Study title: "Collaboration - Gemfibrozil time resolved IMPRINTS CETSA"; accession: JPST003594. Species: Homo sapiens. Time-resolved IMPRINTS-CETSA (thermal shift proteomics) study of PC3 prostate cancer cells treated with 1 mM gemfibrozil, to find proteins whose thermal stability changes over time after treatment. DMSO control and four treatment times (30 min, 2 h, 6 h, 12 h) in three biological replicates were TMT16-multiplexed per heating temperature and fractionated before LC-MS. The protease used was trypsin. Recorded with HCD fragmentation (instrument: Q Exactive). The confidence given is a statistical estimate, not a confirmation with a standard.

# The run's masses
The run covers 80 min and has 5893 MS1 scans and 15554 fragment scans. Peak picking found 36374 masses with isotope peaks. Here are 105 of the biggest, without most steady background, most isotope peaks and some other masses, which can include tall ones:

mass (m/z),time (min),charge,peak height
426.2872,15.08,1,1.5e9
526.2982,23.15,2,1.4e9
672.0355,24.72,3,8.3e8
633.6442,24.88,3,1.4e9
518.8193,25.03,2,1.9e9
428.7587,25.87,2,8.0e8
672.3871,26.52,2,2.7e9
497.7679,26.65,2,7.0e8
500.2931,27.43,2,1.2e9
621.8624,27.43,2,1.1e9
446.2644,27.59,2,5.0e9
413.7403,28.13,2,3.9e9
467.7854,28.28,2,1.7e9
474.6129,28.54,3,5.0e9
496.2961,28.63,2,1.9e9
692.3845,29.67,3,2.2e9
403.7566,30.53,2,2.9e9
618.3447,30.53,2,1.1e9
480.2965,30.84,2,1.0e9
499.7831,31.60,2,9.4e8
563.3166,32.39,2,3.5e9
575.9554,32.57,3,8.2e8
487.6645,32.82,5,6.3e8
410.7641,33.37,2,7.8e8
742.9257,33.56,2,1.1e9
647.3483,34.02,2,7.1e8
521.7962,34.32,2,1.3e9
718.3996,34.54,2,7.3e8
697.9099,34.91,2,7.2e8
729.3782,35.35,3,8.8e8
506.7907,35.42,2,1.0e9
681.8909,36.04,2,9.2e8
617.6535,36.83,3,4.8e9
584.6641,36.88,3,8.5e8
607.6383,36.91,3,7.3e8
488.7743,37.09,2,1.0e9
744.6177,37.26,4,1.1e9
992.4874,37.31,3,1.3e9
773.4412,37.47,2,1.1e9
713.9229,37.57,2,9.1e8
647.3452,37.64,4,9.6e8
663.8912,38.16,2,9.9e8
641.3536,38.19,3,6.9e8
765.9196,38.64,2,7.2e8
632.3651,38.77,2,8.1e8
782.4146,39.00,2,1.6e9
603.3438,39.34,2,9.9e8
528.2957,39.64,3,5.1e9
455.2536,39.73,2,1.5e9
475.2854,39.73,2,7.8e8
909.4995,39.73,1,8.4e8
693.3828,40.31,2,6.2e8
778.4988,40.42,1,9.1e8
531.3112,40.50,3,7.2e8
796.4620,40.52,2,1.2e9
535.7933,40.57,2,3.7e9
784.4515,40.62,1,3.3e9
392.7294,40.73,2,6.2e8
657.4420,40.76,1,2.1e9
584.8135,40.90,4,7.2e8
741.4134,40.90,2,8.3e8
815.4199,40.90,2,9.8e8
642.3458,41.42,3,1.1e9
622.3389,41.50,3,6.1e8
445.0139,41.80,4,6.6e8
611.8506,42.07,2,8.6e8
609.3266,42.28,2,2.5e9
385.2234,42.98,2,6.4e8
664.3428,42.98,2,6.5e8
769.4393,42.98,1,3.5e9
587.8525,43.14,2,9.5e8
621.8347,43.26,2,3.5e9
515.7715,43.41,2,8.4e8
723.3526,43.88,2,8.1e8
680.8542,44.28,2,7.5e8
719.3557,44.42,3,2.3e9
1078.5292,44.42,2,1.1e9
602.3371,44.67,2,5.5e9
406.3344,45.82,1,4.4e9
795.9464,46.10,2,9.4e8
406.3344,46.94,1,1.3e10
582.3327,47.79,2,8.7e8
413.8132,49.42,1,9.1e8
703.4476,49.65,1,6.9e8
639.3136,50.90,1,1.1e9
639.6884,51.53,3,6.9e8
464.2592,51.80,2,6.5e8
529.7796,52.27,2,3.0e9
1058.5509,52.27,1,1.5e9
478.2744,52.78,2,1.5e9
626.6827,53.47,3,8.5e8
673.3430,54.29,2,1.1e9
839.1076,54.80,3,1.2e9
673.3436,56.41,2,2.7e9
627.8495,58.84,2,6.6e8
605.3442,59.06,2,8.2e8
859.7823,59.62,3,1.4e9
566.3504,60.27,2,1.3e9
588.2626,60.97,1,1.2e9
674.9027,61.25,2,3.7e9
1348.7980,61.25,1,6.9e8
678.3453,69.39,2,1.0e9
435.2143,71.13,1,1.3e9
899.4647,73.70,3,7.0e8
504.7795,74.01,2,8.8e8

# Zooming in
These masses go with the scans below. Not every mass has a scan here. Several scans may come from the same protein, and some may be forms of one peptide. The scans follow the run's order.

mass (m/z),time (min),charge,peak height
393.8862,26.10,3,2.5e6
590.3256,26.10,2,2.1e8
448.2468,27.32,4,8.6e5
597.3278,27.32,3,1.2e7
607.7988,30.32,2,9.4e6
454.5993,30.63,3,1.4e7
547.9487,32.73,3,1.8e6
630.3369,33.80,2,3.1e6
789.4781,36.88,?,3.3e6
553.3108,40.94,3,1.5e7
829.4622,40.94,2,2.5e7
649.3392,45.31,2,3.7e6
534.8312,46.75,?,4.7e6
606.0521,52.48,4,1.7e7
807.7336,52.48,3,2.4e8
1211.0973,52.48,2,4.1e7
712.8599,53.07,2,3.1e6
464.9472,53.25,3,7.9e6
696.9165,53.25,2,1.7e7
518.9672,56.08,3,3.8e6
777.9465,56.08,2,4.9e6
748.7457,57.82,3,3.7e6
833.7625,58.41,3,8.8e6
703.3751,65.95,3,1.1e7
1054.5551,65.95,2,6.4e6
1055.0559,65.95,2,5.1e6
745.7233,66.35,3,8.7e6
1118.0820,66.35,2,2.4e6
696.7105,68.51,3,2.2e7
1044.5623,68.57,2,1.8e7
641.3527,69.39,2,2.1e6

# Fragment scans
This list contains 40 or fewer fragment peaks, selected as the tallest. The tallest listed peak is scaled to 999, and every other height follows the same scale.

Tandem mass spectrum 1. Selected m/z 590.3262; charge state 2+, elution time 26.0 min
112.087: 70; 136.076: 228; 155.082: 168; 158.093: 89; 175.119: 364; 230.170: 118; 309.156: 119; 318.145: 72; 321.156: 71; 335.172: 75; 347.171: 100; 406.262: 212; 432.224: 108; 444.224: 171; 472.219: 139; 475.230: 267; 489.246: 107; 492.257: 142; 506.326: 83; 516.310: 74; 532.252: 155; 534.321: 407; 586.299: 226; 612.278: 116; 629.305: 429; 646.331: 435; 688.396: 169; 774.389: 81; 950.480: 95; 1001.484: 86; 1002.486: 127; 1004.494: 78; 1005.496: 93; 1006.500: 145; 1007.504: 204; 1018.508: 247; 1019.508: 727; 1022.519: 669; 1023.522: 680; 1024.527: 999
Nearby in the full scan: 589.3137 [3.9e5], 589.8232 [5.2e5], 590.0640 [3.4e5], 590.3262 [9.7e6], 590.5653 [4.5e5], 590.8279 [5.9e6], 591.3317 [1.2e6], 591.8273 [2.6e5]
Rank 1: (+304.21)-TQPGPGYR
Confidence in the match: confident
From: Protein TFG (TFG, Q92734)
Peak labels: 112.087 (imm R-NH3), 136.076 (imm Y), 158.093 (y1-NH3), 175.119 (y1), 309.156 (PGPG internal), 318.145 (PGY internal), 321.156 (y2-NH3), 406.262 (b1), 472.219 (PGPGY internal), 475.230 (y4-NH3), 492.257 (y4), 506.326 (a2), 516.310 (b2-H2O), 532.252 (y5-NH3), 534.321 (b2), 629.305 (y6-NH3), 646.331 (y6), 688.396 (b4), 774.389 (y7)

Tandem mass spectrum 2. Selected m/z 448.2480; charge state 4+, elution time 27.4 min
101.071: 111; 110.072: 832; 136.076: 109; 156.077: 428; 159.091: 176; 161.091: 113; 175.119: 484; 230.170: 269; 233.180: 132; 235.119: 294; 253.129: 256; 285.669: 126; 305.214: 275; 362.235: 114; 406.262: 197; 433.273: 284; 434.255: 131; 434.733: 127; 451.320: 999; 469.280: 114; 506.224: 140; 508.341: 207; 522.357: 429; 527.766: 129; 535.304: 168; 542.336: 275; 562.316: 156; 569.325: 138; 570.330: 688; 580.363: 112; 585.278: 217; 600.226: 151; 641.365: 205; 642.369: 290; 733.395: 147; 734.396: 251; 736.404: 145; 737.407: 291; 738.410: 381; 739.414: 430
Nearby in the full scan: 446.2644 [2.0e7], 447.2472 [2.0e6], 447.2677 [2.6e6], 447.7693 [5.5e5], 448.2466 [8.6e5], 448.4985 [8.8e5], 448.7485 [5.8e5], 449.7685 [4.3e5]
Rank 1: (+304.21)-GAHPSGGADDVAK(+304.21)
Confidence in the match: confident
From: Cytoskeleton-associated protein 4 (CKAP4, Q07065)
Peak labels: 110.072 (imm H), 235.119 (HP internal), 285.669 (b3^2), 305.214 (tag ion), 362.235 (b1), 433.273 (b2), 434.733 (b7^2), 451.320 (y1), 522.357 (y2), 527.766 (b9^2), 542.336 (a3), 570.330 (b3), 585.278 (b10^2), 736.404 (b5-H2O)

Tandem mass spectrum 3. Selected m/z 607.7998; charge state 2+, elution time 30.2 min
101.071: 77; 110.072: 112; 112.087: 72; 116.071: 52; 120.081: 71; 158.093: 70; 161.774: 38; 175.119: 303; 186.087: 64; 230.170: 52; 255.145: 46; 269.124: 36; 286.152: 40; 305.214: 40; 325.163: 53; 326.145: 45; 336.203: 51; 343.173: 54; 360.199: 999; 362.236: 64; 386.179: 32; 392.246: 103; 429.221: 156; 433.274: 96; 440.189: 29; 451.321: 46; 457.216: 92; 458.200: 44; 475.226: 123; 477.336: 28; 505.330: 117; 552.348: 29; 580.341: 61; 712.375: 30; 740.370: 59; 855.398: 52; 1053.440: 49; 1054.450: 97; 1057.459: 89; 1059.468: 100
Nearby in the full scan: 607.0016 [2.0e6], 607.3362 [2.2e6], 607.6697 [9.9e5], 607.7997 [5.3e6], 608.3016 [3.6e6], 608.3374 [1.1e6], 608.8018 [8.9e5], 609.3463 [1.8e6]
Rank 1: (+304.21)-GAFC(+57.02)N(+0.98)GQR
Confidence in the match: confident
From: Inositol monophosphatase 2 (IMPA2, O14732)
Peak labels: 101.071 (imm Q), 112.087 (imm R-NH3), 120.081 (imm F), 158.093 (y1-NH3), 175.119 (y1), 186.087 (GQ internal), 286.152 (y2-NH3), 305.214 (tag ion), 343.173 (y3-NH3), 360.199 (y3), 362.236 (b1), 433.274 (b2), 457.216 (y4-H2O), 458.200 (y4-NH3), 475.226 (y4), 552.348 (a3), 580.341 (b3), 712.375 (a4), 740.370 (b4), 855.398 (b5)

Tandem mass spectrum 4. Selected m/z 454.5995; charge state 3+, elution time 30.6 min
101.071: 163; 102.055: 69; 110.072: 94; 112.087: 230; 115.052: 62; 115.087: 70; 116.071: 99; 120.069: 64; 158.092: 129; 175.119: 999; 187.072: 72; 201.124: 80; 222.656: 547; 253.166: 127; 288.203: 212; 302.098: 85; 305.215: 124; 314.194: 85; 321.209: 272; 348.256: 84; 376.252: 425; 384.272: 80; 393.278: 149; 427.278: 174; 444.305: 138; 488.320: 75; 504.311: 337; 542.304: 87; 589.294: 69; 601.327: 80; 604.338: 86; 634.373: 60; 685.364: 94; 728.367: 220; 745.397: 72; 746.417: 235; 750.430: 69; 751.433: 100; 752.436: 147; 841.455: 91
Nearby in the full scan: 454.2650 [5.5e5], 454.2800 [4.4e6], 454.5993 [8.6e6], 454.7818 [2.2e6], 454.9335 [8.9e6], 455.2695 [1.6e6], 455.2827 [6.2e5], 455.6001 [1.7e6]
Rank 1: (+304.21)-AQLGEDIRR
Confidence in the match: confident
From: Protein TFG (TFG, Q92734)
Peak labels: 101.071 (imm Q), 102.055 (imm E), 112.087 (imm R-NH3), 158.092 (y1-NH3), 175.119 (y1), 187.072 (GE internal), 222.656 (y3^2), 302.098 (GED internal), 305.215 (tag ion), 314.194 (y2-NH3), 348.256 (a1), 376.252 (b1), 427.278 (y3-NH3), 444.305 (y3), 504.311 (b2), 542.304 (y4-NH3), 728.367 (y6-NH3), 745.397 (y6), 841.455 (y7-NH3)

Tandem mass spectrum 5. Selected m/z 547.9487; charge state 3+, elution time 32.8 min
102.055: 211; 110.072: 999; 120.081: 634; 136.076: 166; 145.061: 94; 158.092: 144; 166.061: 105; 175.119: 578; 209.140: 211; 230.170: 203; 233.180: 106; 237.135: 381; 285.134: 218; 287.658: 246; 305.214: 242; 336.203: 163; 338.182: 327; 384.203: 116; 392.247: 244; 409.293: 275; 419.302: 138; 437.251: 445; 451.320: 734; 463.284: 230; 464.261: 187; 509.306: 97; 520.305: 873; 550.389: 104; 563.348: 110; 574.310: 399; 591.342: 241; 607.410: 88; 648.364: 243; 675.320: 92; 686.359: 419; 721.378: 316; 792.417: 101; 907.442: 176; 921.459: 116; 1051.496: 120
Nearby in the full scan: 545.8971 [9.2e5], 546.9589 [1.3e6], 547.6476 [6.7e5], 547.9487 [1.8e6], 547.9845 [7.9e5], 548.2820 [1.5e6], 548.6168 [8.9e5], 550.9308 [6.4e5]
Rank 1: (+304.21)-SAGAGSGEFHVYR
Confidence in the match: confident
From: PRKR-interacting protein 1 (PRKRIP1, Q9H875)
Peak labels: 102.055 (imm E), 110.072 (imm H), 120.081 (imm F), 136.076 (imm Y), 145.061 (GS internal), 158.092 (y1-NH3), 175.119 (y1), 209.140 (HV-CO internal), 237.135 (HV internal), 285.134 (FH internal), 287.658 (y4^2), 305.214 (tag ion), 338.182 (y2), 384.203 (FHV internal), 392.247 (b1), 437.251 (y3), 463.284 (b2), 520.305 (b3), 563.348 (a4), 574.310 (y4), 591.342 (b4), 648.364 (b5), 721.378 (y5), 792.417 (b7), 907.442 (y7), 921.459 (b8), 1051.496 (y9)

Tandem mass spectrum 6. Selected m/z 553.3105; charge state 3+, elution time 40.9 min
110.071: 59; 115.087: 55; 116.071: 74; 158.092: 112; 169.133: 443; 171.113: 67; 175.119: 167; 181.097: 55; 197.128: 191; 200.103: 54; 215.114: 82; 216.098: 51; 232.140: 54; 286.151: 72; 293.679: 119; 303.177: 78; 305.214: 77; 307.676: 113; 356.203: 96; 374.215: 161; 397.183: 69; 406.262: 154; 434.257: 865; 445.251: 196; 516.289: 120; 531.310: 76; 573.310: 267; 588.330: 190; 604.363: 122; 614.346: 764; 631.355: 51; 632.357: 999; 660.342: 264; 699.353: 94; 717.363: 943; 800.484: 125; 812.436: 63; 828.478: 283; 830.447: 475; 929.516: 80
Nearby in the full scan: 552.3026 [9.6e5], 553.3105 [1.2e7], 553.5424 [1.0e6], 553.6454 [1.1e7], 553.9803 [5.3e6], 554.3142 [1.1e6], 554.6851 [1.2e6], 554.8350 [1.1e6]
Rank 1: (+304.21)-EPTPVLGSGAAAAGR
Confidence in the match: confident
From: Lamina-associated polypeptide 2, isoform alpha (TMPO, P42166)
Peak labels: 158.092 (y1-NH3), 169.133 (PV-CO internal), 171.113 (LG internal), 175.119 (y1), 197.128 (PV internal), 200.103 (GAA internal), 215.114 (y2-NH3), 216.098 (SGA internal), 232.140 (y2), 286.151 (y3-NH3), 303.177 (y3), 305.214 (tag ion), 356.203 (y4-H2O), 374.215 (y4), 406.262 (a1), 434.257 (b1), 445.251 (y5), 516.289 (y6), 531.310 (b2), 573.310 (y7), 604.363 (a3), 614.346 (b3-H2O), 632.357 (b3), 660.342 (y8), 699.353 (y9-H2O), 717.363 (y9), 800.484 (a5), 812.436 (y10-H2O), 828.478 (b5), 830.447 (y10), 929.516 (y11)

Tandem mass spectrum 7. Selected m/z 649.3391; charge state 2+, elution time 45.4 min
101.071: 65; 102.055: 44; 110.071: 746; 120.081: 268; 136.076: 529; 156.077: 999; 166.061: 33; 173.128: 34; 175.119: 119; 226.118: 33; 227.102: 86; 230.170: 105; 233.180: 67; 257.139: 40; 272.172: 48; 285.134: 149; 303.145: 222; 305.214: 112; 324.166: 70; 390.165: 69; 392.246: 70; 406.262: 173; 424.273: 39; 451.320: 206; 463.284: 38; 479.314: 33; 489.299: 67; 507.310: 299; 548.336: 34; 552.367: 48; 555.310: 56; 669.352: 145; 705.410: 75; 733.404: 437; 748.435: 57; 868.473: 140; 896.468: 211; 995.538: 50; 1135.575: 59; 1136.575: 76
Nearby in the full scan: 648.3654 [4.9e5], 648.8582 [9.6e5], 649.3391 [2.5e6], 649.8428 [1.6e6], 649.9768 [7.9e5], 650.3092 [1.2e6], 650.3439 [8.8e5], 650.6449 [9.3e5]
Rank 1: (+304.21)-TTPEYVFH
Confidence in the match: confident
From: Cytoplasmic dynein 1 intermediate chain 2 (DYNC1I2, Q13409) (or a close relative)
Peak labels: 102.055 (imm E), 110.071 (imm H), 120.081 (imm F), 136.076 (imm Y), 156.077 (y1), 227.102 (PE internal), 285.134 (y2-H2O), 303.145 (y2), 305.214 (tag ion), 390.165 (PEY internal), 406.262 (b1), 479.314 (a2), 489.299 (b2-H2O), 507.310 (b2), 705.410 (a4), 733.404 (b4), 868.473 (a5), 896.468 (b5), 995.538 (b6)

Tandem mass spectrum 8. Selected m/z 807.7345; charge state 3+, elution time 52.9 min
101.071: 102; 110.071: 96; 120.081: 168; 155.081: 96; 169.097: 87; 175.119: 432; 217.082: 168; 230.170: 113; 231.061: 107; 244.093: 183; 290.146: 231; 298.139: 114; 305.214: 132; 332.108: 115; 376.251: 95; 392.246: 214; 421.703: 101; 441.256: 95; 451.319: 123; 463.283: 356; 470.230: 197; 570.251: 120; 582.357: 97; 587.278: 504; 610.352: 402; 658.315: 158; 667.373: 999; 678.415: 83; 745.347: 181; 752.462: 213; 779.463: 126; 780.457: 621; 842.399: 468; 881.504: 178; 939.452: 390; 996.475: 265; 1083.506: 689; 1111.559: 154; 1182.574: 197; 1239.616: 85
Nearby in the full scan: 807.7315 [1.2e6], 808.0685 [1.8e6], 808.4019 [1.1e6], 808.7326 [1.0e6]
Rank 1: (+304.21)-SAFGLTDDQVSGPPSAPAEDR
Confidence in the match: confident
From: Protein TFG (TFG, Q92734)
Peak labels: 101.071 (imm Q), 120.081 (imm F), 155.081 (GP internal), 169.097 (AP internal), 175.119 (y1), 217.082 (TD internal), 231.061 (DD internal), 244.093 (DQ internal), 290.146 (y2), 298.139 (PAE internal), 305.214 (tag ion), 332.108 (TDD internal), 392.246 (b1), 421.703 (y8^2), 463.283 (b2), 470.230 (y9^2), 570.251 (y5-NH3), 582.357 (a3), 587.278 (y5), 610.352 (b3), 658.315 (y6), 667.373 (b4), 745.347 (y7), 752.462 (a5), 780.457 (b5), 842.399 (y8), 881.504 (b6), 939.452 (y9), 996.475 (y10), 1083.506 (y11), 1111.559 (b8), 1182.574 (y12), 1239.616 (b9)

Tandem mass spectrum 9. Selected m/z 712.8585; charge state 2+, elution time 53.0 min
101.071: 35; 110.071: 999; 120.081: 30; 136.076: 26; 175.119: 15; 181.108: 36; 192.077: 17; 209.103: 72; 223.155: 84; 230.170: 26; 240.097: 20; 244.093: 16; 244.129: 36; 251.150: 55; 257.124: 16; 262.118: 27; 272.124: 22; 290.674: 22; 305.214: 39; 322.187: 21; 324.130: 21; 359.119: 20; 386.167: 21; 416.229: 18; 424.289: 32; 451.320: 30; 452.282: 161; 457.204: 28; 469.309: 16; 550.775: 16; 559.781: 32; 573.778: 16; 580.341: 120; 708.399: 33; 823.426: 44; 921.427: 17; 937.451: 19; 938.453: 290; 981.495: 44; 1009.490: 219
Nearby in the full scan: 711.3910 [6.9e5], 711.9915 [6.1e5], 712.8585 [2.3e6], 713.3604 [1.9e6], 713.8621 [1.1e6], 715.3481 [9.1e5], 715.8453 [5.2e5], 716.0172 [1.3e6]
Rank 1: (+304.21)-FQQDDAHIF
Confidence in the match: confident
From: Threonine--tRNA ligase 1, cytoplasmic (TARS1, P26639) (or a close relative)
Peak labels: 101.071 (imm Q), 110.071 (imm H), 120.081 (imm F), 181.108 (AH-CO internal), 209.103 (AH internal), 223.155 (HI-CO internal), 244.093 (QD internal), 251.150 (HI internal), 257.124 (QQ internal), 305.214 (tag ion), 322.187 (AHI internal), 324.130 (DAH internal), 359.119 (QDD internal), 416.229 (y3), 424.289 (a1), 452.282 (b1), 573.778 (b7^2), 580.341 (b2), 708.399 (b3), 823.426 (b4), 921.427 (b5-NH3), 938.453 (b5), 981.495 (a6), 1009.490 (b6)

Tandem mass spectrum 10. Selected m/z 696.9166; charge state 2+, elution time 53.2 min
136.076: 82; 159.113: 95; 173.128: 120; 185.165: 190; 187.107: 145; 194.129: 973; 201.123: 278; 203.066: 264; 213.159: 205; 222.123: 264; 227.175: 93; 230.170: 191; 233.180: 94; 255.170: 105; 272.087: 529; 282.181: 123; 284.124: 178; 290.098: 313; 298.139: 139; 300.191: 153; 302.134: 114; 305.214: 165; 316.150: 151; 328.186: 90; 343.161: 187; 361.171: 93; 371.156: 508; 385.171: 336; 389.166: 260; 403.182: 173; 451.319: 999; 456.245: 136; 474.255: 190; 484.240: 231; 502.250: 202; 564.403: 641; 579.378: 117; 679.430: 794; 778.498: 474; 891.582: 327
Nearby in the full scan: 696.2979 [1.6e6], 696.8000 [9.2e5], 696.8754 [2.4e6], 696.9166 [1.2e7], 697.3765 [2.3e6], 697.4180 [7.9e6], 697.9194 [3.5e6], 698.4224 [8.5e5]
Rank 1: ISDSVLVDIK(+304.21)
Confidence in the match: confident
From: T-complex protein 1 subunit epsilon (CCT5, P48643)
Peak labels: 159.113 (SV-CO internal), 173.128 (a2), 185.165 (VL-CO internal), 187.107 (SV internal), 201.123 (b2), 203.066 (SD internal), 213.159 (VL internal), 272.087 (SDS-H2O internal), 282.181 (SVL-H2O internal), 284.124 (DSV-H2O internal), 290.098 (SDS internal), 298.139 (b3-H2O), 300.191 (SVL internal), 302.134 (DSV internal), 305.214 (tag ion), 316.150 (b3), 328.186 (LVD internal), 385.171 (b4-H2O), 389.166 (SDSV internal), 403.182 (b4), 451.319 (y1), 474.255 (a5), 484.240 (b5-H2O), 502.250 (b5), 564.403 (y2), 679.430 (y3), 778.498 (y4), 891.582 (y5)

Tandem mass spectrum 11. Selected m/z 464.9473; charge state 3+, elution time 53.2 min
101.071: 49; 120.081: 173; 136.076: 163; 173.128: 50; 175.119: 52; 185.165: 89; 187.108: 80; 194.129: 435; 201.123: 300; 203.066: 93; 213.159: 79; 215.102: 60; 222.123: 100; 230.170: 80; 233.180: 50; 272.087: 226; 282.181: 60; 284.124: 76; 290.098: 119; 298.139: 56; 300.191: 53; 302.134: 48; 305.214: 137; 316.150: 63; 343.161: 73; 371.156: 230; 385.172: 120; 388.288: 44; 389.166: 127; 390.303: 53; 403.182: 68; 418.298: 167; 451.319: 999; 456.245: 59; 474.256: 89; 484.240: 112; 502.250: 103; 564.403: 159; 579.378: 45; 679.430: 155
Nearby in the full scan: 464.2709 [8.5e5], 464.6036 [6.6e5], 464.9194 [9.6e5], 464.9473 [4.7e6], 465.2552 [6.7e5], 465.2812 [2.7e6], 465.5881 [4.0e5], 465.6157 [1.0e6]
Same neutral mass as scan 10, at another charge and at about the same time. The peaks in common include scan 10's b2, b3, b4, b5, y1, y2 and y3.
Rank 1: ISDSVLVDIK(+304.21)
Confidence in the match: confident
From: T-complex protein 1 subunit epsilon (CCT5, P48643)
Peak labels: 173.128 (a2), 185.165 (VL-CO internal), 187.108 (SV internal), 201.123 (b2), 203.066 (SD internal), 213.159 (VL internal), 215.102 (VD internal), 272.087 (SDS-H2O internal), 282.181 (SVL-H2O internal), 284.124 (DSV-H2O internal), 290.098 (SDS internal), 298.139 (b3-H2O), 300.191 (SVL internal), 302.134 (DSV internal), 305.214 (tag ion), 316.150 (b3), 385.172 (b4-H2O), 389.166 (SDSV internal), 403.182 (b4), 451.319 (y1), 474.256 (a5), 484.240 (b5-H2O), 502.250 (b5), 564.403 (y2), 679.430 (y3)

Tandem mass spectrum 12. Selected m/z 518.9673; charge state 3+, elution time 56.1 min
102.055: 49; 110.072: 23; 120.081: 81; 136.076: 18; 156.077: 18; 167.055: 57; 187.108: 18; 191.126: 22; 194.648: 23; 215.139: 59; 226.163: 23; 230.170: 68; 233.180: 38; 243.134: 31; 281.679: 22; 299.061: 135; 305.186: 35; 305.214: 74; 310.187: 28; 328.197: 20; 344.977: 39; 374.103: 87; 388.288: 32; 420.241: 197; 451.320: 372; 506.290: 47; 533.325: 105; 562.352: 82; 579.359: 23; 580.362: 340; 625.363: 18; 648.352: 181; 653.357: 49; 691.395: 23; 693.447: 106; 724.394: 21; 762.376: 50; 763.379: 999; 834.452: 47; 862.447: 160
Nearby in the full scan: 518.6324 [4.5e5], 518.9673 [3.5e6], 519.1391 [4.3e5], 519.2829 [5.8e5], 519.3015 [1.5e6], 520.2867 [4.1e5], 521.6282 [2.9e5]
Rank 1: (+304.21)-DLDDVLEK(+304.21)
Confidence in the match: confident
From: Deoxyribonuclease TATDN3 (TATDN3, Q17R31)
Peak labels: 102.055 (imm E), 215.139 (LE-CO internal), 226.163 (y1^2), 243.134 (LE internal), 281.679 (y2-H2O^2), 305.214 (tag ion), 420.241 (b1), 451.320 (y1), 533.325 (b2), 562.352 (y2-H2O), 580.362 (y2), 648.352 (b3), 693.447 (y3), 763.379 (b4), 834.452 (a5), 862.447 (b5)

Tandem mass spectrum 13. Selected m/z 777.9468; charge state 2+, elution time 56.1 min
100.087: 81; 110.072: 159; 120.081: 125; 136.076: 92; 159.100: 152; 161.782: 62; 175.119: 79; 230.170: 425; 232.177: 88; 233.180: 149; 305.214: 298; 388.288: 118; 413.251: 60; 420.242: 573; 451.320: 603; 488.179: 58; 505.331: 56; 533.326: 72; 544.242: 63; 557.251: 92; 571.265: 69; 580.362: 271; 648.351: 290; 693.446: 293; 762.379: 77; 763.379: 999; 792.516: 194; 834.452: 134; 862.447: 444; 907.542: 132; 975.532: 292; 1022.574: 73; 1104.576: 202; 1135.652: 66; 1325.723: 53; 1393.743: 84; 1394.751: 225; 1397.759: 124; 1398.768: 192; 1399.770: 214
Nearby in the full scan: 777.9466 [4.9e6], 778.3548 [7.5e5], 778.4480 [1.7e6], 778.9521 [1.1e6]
The same neutral mass as scan 12, in a different charge state and at about the same time. The peaks in common include scan 12's b1, b2, b3, b4, b5, y1, y2 and y3.
Rank 1: (+304.21)-DLDDVLEK(+304.21)
Confidence in the match: confident
From: Deoxyribonuclease TATDN3 (TATDN3, Q17R31)
Peak labels: 305.214 (tag ion), 420.242 (b1), 451.320 (y1), 505.331 (a2), 533.326 (b2), 580.362 (y2), 648.351 (b3), 693.446 (y3), 763.379 (b4), 792.516 (y4), 834.452 (a5), 862.447 (b5), 907.542 (y5), 975.532 (b6), 1022.574 (y6), 1104.576 (b7), 1135.652 (y7)

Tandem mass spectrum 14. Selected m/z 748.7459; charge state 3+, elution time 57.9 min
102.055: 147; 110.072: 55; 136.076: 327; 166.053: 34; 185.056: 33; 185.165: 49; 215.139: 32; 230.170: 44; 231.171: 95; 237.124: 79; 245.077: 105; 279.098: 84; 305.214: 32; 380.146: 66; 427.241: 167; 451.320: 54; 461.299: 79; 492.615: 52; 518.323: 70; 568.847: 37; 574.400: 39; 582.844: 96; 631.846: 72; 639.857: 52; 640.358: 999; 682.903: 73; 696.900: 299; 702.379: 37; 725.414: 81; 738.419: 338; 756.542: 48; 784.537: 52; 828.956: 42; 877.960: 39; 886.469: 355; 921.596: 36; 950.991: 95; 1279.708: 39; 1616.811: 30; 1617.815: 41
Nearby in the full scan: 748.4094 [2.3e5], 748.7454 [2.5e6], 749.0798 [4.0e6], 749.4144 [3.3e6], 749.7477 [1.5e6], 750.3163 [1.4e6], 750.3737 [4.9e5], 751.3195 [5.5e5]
Rank 1: (+304.21)-RIPIHNEDITYDELVL
Confidence in the match: confident
From: Protein TFG (TFG, Q92734)
Peak labels: 102.055 (imm E), 110.072 (imm H), 136.076 (imm Y), 215.139 (IT internal), 231.171 (y2), 245.077 (ED internal), 279.098 (YD internal), 305.214 (tag ion), 380.146 (TYD internal), 461.299 (b5^2), 518.323 (b6^2), 574.400 (b2), 582.844 (b7^2), 631.846 (b8-NH3^2), 640.358 (b8^2), 696.900 (b9^2), 738.419 (b10-H2O^2), 756.542 (a4), 784.537 (b4), 828.956 (b11^2), 877.960 (b12-NH3^2), 886.469 (b12^2), 921.596 (b5), 950.991 (b13^2), 1279.708 (b8)

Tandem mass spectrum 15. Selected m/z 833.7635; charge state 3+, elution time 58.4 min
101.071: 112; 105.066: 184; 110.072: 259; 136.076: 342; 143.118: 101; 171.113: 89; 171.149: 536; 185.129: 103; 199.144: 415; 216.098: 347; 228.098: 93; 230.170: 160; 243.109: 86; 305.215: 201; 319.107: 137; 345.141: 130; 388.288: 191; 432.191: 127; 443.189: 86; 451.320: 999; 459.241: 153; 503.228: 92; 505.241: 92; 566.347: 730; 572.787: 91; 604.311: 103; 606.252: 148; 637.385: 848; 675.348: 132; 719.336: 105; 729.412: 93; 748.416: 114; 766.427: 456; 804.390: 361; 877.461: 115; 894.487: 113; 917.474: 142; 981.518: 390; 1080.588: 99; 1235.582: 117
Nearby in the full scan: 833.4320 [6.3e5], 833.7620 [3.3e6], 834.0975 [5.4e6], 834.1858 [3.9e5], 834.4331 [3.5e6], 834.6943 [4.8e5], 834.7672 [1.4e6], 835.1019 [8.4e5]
Rank 1: VVYGGGAAEISC(+57.02)ALAVSQEADK(+304.21)
Confidence in the match: confident
From: T-complex protein 1 subunit epsilon (CCT5, P48643)
Peak labels: 101.071 (imm Q), 136.076 (imm Y), 143.118 (AV-CO internal), 171.113 (AV internal), 171.149 (a2), 185.129 (AL internal), 199.144 (b2), 216.098 (SQ internal), 243.109 (GGGA internal), 305.215 (tag ion), 319.107 (SC(+57.02)A internal), 345.141 (SQE internal), 432.191 (ISC(+57.02)A internal), 451.320 (y1), 566.347 (y2), 604.311 (b7), 637.385 (y3), 675.348 (b8), 748.416 (y4-H2O), 766.427 (y4), 804.390 (b9), 877.461 (y5-NH3), 894.487 (y5), 917.474 (b10), 981.518 (y6), 1080.588 (y7), 1235.582 (b13)

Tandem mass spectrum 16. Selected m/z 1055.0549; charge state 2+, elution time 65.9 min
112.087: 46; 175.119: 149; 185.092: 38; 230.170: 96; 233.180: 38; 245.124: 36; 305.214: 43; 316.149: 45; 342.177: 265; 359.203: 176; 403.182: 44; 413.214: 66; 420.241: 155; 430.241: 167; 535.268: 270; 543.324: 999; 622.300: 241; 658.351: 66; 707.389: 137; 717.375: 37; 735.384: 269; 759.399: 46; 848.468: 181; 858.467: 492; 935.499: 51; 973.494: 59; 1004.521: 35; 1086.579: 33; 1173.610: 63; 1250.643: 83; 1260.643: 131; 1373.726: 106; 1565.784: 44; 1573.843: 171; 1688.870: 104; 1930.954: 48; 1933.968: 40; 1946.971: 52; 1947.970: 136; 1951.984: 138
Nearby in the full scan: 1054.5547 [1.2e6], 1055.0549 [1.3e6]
Rank 1: (+304.21)-DDSIISSLDVTDIAPSR as its M+1 isotope
Confidence in the match: confident
From: DNA repair protein XRCC4 (XRCC4, Q13426)
Peak labels: 112.087 (imm R-NH3), 175.119 (y1), 185.092 (PS internal), 245.124 (y2-NH3), 305.214 (tag ion), 316.149 (DSI internal), 342.177 (y3-NH3), 359.203 (y3), 403.182 (SSLD internal), 413.214 (y4-NH3), 420.241 (b1), 430.241 (y4), 535.268 (b2), 543.324 (y5), 622.300 (b3), 658.351 (y6), 707.389 (a4), 717.375 (b4-H2O), 735.384 (b4), 759.399 (y7), 848.468 (b5), 858.467 (y8), 935.499 (b6), 973.494 (y9), 1004.521 (b7-H2O), 1086.579 (y10), 1173.610 (y11), 1250.643 (b9), 1260.643 (y12), 1373.726 (y13), 1565.784 (b12), 1573.843 (y15), 1688.870 (y16)

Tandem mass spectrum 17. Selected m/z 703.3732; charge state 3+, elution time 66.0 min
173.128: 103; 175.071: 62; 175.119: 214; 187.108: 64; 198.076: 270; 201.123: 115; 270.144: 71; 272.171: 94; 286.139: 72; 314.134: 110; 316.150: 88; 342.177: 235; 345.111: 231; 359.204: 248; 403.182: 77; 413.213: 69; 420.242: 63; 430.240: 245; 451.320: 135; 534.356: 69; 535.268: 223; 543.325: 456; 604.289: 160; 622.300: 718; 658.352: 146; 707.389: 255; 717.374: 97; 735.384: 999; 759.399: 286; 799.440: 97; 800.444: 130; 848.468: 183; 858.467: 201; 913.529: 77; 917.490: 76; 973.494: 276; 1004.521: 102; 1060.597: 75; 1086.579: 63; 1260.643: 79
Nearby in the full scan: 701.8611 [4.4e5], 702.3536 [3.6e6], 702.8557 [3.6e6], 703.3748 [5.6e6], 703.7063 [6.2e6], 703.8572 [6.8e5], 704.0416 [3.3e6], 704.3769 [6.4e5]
Rank 1: (+304.21)-DDSIISSLDVTDIAPSR
Confidence in the match: confident
From: DNA repair protein XRCC4 (XRCC4, Q13426)
Peak labels: 173.128 (SI-CO internal), 175.071 (SS internal), 175.119 (y1), 201.123 (SI internal), 316.150 (DSI internal), 342.177 (y3-NH3), 359.204 (y3), 403.182 (SSLD internal), 413.213 (y4-NH3), 420.242 (b1), 430.240 (y4), 535.268 (b2), 543.325 (y5), 604.289 (b3-H2O), 622.300 (b3), 658.352 (y6), 707.389 (a4), 717.374 (b4-H2O), 735.384 (b4), 759.399 (y7), 848.468 (b5), 858.467 (y8), 917.490 (b6-H2O), 973.494 (y9), 1004.521 (b7-H2O), 1086.579 (y10), 1260.643 (y12)

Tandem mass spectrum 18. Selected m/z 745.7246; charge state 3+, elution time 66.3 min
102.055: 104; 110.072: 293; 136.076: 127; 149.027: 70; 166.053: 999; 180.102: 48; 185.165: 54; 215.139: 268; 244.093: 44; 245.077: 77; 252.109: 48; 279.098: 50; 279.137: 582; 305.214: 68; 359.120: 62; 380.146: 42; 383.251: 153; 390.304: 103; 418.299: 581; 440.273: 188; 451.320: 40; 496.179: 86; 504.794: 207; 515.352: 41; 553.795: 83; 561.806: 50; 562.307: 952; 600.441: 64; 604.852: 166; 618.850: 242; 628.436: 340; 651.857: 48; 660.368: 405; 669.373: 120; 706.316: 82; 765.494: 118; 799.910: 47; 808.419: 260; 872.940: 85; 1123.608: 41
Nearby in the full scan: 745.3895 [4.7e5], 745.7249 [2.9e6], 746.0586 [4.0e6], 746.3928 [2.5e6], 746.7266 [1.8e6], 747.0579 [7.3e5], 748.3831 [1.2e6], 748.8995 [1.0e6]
Rank 1: (+304.21)-IPIHNEDITYDELVLM(+15.99)
Confidence in the match: confident
From: Protein TFG (TFG, Q92734)
Peak labels: 102.055 (imm E), 110.072 (imm H), 136.076 (imm Y), 166.053 (y1), 215.139 (y2-CH4SO), 244.093 (NE internal), 245.077 (ED internal), 252.109 (HN internal), 279.098 (YD internal), 279.137 (y2), 305.214 (tag ion), 359.120 (NED internal), 380.146 (TYD internal), 383.251 (b4^2), 390.304 (a1), 418.299 (b1), 440.273 (b5^2), 496.179 (HNED internal), 504.794 (b6^2), 515.352 (b2), 553.795 (b7-NH3^2), 562.307 (b7^2), 600.441 (a3), 618.850 (b8^2), 628.436 (b3), 660.368 (b9-H2O^2), 669.373 (b9^2), 706.316 (PIHNED internal), 765.494 (b4), 799.910 (b11-NH3^2), 808.419 (b11^2), 872.940 (b12^2), 1123.608 (b7)

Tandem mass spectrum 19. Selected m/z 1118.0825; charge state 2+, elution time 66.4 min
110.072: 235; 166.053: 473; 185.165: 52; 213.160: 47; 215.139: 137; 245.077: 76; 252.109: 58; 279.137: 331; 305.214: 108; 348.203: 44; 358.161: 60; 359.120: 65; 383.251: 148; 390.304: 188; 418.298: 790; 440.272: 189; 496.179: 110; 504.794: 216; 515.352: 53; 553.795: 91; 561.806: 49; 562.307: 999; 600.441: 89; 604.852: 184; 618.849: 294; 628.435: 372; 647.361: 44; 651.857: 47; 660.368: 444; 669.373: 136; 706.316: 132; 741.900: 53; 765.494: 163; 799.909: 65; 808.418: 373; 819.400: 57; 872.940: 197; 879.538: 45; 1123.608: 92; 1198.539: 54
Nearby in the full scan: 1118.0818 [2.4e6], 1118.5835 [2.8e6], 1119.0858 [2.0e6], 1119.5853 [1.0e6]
Same neutral mass as scan 18, in a different charge state and at about the same time. Shared peaks include scan 18's b4, b7, b8^2, b9^2, b11^2, b12^2, y1 and y2.
Rank 1: (+304.21)-IPIHNEDITYDELVLM(+15.99)
Confidence in the match: confident
From: Protein TFG (TFG, Q92734)
Peak labels: 110.072 (imm H), 166.053 (y1), 185.165 (LV-CO internal), 213.160 (LV internal), 215.139 (y2-CH4SO), 245.077 (ED internal), 252.109 (HN internal), 279.137 (y2), 305.214 (tag ion), 348.203 (PIH internal), 358.161 (EDI internal), 359.120 (NED internal), 390.304 (a1), 418.298 (b1), 496.179 (HNED internal), 515.352 (b2), 600.441 (a3), 618.849 (b8^2), 628.435 (b3), 660.368 (b9-H2O^2), 669.373 (b9^2), 706.316 (PIHNED internal), 741.900 (b10-H2O^2), 765.494 (b4), 799.909 (b11-NH3^2), 808.418 (b11^2), 872.940 (b12^2), 879.538 (b5), 1123.608 (b7)

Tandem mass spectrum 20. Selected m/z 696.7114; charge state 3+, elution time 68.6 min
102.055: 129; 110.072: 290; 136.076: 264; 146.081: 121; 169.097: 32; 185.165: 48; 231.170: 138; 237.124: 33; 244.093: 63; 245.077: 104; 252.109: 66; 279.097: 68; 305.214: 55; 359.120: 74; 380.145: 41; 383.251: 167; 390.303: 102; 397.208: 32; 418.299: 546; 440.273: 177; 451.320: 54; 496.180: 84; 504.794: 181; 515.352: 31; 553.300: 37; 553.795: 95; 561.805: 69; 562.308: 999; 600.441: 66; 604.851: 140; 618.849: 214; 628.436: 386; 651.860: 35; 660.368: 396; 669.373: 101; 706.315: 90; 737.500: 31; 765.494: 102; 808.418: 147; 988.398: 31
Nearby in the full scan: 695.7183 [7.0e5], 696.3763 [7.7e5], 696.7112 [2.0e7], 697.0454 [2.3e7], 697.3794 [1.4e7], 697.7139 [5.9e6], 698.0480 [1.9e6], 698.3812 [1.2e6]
Compared with scan 14, the neutral mass is about 156.10 Da lighter. Recurring here: that scan's y2. Moved by the same mass, divided by the ion's charge: that scan's b2 to 418.299 (b1 here), b4 to 628.436 (b3 here), b5 to 765.494 (b4 here), b5^2 to 383.251 (b4^2 here), b6^2 to 440.273 (b5^2 here).
Rank 1: (+304.21)-IPIHNEDITYDELVL
Confidence in the match: confident
From: Protein TFG (TFG, Q92734)
Peak labels: 102.055 (imm E), 110.072 (imm H), 136.076 (imm Y), 231.170 (y2), 244.093 (NE internal), 245.077 (ED internal), 252.109 (HN internal), 279.097 (YD internal), 305.214 (tag ion), 359.120 (NED internal), 380.145 (TYD internal), 383.251 (b4^2), 390.303 (a1), 418.299 (b1), 440.273 (b5^2), 496.180 (HNED internal), 504.794 (b6^2), 515.352 (b2), 553.300 (b7-H2O^2), 553.795 (b7-NH3^2), 562.308 (b7^2), 600.441 (a3), 618.849 (b8^2), 628.436 (b3), 660.368 (b9-H2O^2), 669.373 (b9^2), 706.315 (PIHNED internal), 737.500 (a4), 765.494 (b4), 808.418 (b11^2)

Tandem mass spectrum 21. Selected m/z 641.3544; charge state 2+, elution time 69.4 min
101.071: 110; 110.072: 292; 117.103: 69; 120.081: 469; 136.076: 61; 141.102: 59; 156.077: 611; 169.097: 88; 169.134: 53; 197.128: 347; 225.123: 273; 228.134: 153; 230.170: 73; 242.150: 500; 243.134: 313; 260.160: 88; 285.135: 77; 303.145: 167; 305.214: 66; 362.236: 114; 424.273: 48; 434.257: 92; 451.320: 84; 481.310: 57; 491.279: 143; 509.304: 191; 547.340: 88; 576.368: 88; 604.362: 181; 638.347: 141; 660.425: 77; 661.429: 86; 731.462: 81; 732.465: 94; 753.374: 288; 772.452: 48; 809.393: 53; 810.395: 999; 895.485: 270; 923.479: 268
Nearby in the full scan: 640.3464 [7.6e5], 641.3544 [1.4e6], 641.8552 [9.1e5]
Rank 1: (+304.21)-GFEDGIVQL
Confidence in the match: confident
From: NFU1 iron-sulfur cluster scaffold homolog, mitochondrial (NFU1, Q9UMS0)
Peak labels: 101.071 (imm Q), 120.081 (imm F), 242.150 (y2-H2O), 243.134 (y2-NH3), 260.160 (y2), 305.214 (tag ion), 362.236 (b1), 481.310 (a2), 509.304 (b2), 638.347 (b3), 753.374 (b4), 810.395 (b5), 895.485 (a6), 923.479 (b6)

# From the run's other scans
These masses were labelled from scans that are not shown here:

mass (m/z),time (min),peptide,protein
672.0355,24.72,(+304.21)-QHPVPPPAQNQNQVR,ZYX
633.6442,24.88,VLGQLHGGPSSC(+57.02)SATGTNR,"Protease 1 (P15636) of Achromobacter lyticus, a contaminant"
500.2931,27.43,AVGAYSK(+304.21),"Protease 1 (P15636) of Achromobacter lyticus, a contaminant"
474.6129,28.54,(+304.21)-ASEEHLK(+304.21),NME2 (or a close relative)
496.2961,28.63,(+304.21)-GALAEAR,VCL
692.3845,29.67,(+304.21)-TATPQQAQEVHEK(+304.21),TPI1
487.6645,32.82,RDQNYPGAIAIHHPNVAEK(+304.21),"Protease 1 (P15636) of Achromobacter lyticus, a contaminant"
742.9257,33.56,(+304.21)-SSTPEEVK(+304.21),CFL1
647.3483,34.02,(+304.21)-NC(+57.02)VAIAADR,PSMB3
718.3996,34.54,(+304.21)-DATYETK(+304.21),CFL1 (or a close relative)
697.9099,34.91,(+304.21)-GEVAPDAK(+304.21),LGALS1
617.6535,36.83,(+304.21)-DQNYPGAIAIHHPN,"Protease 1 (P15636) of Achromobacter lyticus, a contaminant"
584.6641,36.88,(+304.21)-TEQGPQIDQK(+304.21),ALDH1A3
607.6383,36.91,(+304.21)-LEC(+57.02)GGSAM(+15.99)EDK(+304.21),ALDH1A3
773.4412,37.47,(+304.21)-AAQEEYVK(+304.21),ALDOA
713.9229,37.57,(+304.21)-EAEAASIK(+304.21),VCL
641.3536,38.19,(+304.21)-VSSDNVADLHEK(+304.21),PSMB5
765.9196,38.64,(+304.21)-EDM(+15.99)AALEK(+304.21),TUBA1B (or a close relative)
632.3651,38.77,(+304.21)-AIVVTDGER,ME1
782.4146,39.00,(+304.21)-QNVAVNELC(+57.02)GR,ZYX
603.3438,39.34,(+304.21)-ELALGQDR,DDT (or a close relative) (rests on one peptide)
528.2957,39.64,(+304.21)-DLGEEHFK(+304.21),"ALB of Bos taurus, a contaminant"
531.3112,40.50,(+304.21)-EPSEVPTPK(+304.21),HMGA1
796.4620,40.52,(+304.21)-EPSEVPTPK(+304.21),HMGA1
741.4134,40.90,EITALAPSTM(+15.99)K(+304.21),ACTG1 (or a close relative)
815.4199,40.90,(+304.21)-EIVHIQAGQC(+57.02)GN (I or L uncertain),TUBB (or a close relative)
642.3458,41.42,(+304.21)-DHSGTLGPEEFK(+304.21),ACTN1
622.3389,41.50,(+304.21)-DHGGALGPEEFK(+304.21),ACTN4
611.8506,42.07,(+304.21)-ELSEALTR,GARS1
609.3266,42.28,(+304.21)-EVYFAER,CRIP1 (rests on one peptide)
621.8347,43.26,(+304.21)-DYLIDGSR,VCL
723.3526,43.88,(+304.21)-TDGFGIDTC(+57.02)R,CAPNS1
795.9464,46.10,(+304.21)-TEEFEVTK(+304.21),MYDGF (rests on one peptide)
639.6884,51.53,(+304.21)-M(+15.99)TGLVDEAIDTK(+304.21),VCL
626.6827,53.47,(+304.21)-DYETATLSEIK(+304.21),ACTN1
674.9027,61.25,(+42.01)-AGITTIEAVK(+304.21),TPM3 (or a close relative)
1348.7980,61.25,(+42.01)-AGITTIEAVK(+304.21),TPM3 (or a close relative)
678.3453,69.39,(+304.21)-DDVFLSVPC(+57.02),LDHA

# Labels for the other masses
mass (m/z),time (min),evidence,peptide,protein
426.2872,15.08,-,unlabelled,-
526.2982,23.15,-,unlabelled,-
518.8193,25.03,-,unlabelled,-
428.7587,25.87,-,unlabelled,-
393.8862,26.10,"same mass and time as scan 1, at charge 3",(+304.21)-TQPGPGYR,TFG
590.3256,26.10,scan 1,(+304.21)-TQPGPGYR,TFG
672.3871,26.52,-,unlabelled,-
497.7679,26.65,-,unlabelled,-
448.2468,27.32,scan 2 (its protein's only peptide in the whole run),(+304.21)-GAHPSGGADDVAK(+304.21),CKAP4 (rests on one peptide)
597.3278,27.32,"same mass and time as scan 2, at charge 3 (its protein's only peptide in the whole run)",(+304.21)-GAHPSGGADDVAK(+304.21),CKAP4 (rests on one peptide)
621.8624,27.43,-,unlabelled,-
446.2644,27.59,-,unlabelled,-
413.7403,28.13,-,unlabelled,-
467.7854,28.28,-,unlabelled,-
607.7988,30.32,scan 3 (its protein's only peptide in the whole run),(+304.21)-GAFC(+57.02)N(+0.98)GQR,IMPA2 (rests on one peptide)
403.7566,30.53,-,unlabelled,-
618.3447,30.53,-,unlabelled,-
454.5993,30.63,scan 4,(+304.21)-AQLGEDIRR,TFG
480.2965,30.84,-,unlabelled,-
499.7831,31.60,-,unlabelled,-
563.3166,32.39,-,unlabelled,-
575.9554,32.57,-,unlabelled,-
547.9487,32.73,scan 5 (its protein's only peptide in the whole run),(+304.21)-SAGAGSGEFHVYR,PRKRIP1 (rests on one peptide)
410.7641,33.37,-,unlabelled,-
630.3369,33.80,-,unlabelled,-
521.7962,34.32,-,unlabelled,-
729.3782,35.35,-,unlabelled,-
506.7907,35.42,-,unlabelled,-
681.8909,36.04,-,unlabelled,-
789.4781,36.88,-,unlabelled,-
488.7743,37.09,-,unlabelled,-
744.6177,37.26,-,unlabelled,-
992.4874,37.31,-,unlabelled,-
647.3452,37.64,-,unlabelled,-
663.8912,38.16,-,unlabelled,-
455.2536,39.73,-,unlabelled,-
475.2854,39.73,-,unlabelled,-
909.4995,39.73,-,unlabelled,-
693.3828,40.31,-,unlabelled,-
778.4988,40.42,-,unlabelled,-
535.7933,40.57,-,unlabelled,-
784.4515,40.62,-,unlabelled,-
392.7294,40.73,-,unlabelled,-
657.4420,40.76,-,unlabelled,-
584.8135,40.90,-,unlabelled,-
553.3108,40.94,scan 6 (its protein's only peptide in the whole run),(+304.21)-EPTPVLGSGAAAAGR,TMPO (rests on one peptide)
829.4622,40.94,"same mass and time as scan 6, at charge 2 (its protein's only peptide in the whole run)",(+304.21)-EPTPVLGSGAAAAGR,TMPO (rests on one peptide)
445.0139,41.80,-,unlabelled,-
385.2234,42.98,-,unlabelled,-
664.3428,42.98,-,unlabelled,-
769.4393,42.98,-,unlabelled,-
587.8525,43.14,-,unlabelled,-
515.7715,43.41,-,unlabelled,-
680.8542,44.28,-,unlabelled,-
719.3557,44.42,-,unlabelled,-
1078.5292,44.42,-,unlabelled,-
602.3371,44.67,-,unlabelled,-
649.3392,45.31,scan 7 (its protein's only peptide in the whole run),(+304.21)-TTPEYVFH,DYNC1I2 (or a close relative) (rests on one peptide)
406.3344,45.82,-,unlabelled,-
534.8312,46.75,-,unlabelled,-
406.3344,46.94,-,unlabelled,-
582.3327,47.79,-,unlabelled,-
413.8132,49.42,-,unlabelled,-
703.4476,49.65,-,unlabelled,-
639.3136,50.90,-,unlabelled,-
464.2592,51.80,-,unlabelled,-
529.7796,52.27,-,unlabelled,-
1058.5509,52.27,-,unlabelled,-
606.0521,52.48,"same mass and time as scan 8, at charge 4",(+304.21)-SAFGLTDDQVSGPPSAPAEDR,TFG
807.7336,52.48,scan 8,(+304.21)-SAFGLTDDQVSGPPSAPAEDR,TFG
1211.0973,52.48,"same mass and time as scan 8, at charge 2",(+304.21)-SAFGLTDDQVSGPPSAPAEDR,TFG
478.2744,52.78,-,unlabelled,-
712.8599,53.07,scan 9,(+304.21)-FQQDDAHIF,TARS1 (or a close relative)
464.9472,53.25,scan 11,ISDSVLVDIK(+304.21),CCT5
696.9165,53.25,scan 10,ISDSVLVDIK(+304.21),CCT5
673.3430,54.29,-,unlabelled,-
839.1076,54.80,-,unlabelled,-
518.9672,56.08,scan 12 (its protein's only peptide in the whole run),(+304.21)-DLDDVLEK(+304.21),TATDN3 (rests on one peptide)
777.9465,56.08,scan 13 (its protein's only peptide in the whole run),(+304.21)-DLDDVLEK(+304.21),TATDN3 (rests on one peptide)
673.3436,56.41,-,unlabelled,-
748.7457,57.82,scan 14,(+304.21)-RIPIHNEDITYDELVL,TFG
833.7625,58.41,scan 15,VVYGGGAAEISC(+57.02)ALAVSQEADK(+304.21),CCT5
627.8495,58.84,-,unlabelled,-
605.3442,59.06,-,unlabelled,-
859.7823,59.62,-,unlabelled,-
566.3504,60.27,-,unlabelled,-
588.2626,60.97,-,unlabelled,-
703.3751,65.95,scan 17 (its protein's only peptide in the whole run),(+304.21)-DDSIISSLDVTDIAPSR,XRCC4 (rests on one peptide)
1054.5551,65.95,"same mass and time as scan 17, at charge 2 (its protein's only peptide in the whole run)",(+304.21)-DDSIISSLDVTDIAPSR,XRCC4 (rests on one peptide)
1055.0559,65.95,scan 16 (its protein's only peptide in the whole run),(+304.21)-DDSIISSLDVTDIAPSR as its M+1 isotope,XRCC4 (rests on one peptide)
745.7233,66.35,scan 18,(+304.21)-IPIHNEDITYDELVLM(+15.99),TFG
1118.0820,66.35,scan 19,(+304.21)-IPIHNEDITYDELVLM(+15.99),TFG
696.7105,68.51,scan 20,(+304.21)-IPIHNEDITYDELVL,TFG
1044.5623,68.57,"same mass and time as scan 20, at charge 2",(+304.21)-IPIHNEDITYDELVL,TFG
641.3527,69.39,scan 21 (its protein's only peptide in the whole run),(+304.21)-GFEDGIVQL,NFU1 (rests on one peptide)
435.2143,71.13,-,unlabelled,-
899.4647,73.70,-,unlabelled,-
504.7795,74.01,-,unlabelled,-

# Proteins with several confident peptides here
- Scans 1, 4, 8, 14, 18, 19 and 20: 6 peptides of Protein TFG (TFG, Q92734). These scans cover residues 15-39, 183-203 and 393-400 of its 400 residues.
- Scans 10, 11 and 15: 2 peptides of T-complex protein 1 subunit epsilon (CCT5, P48643). These scans cover residues 151-160 and 418-439 of its 541 residues.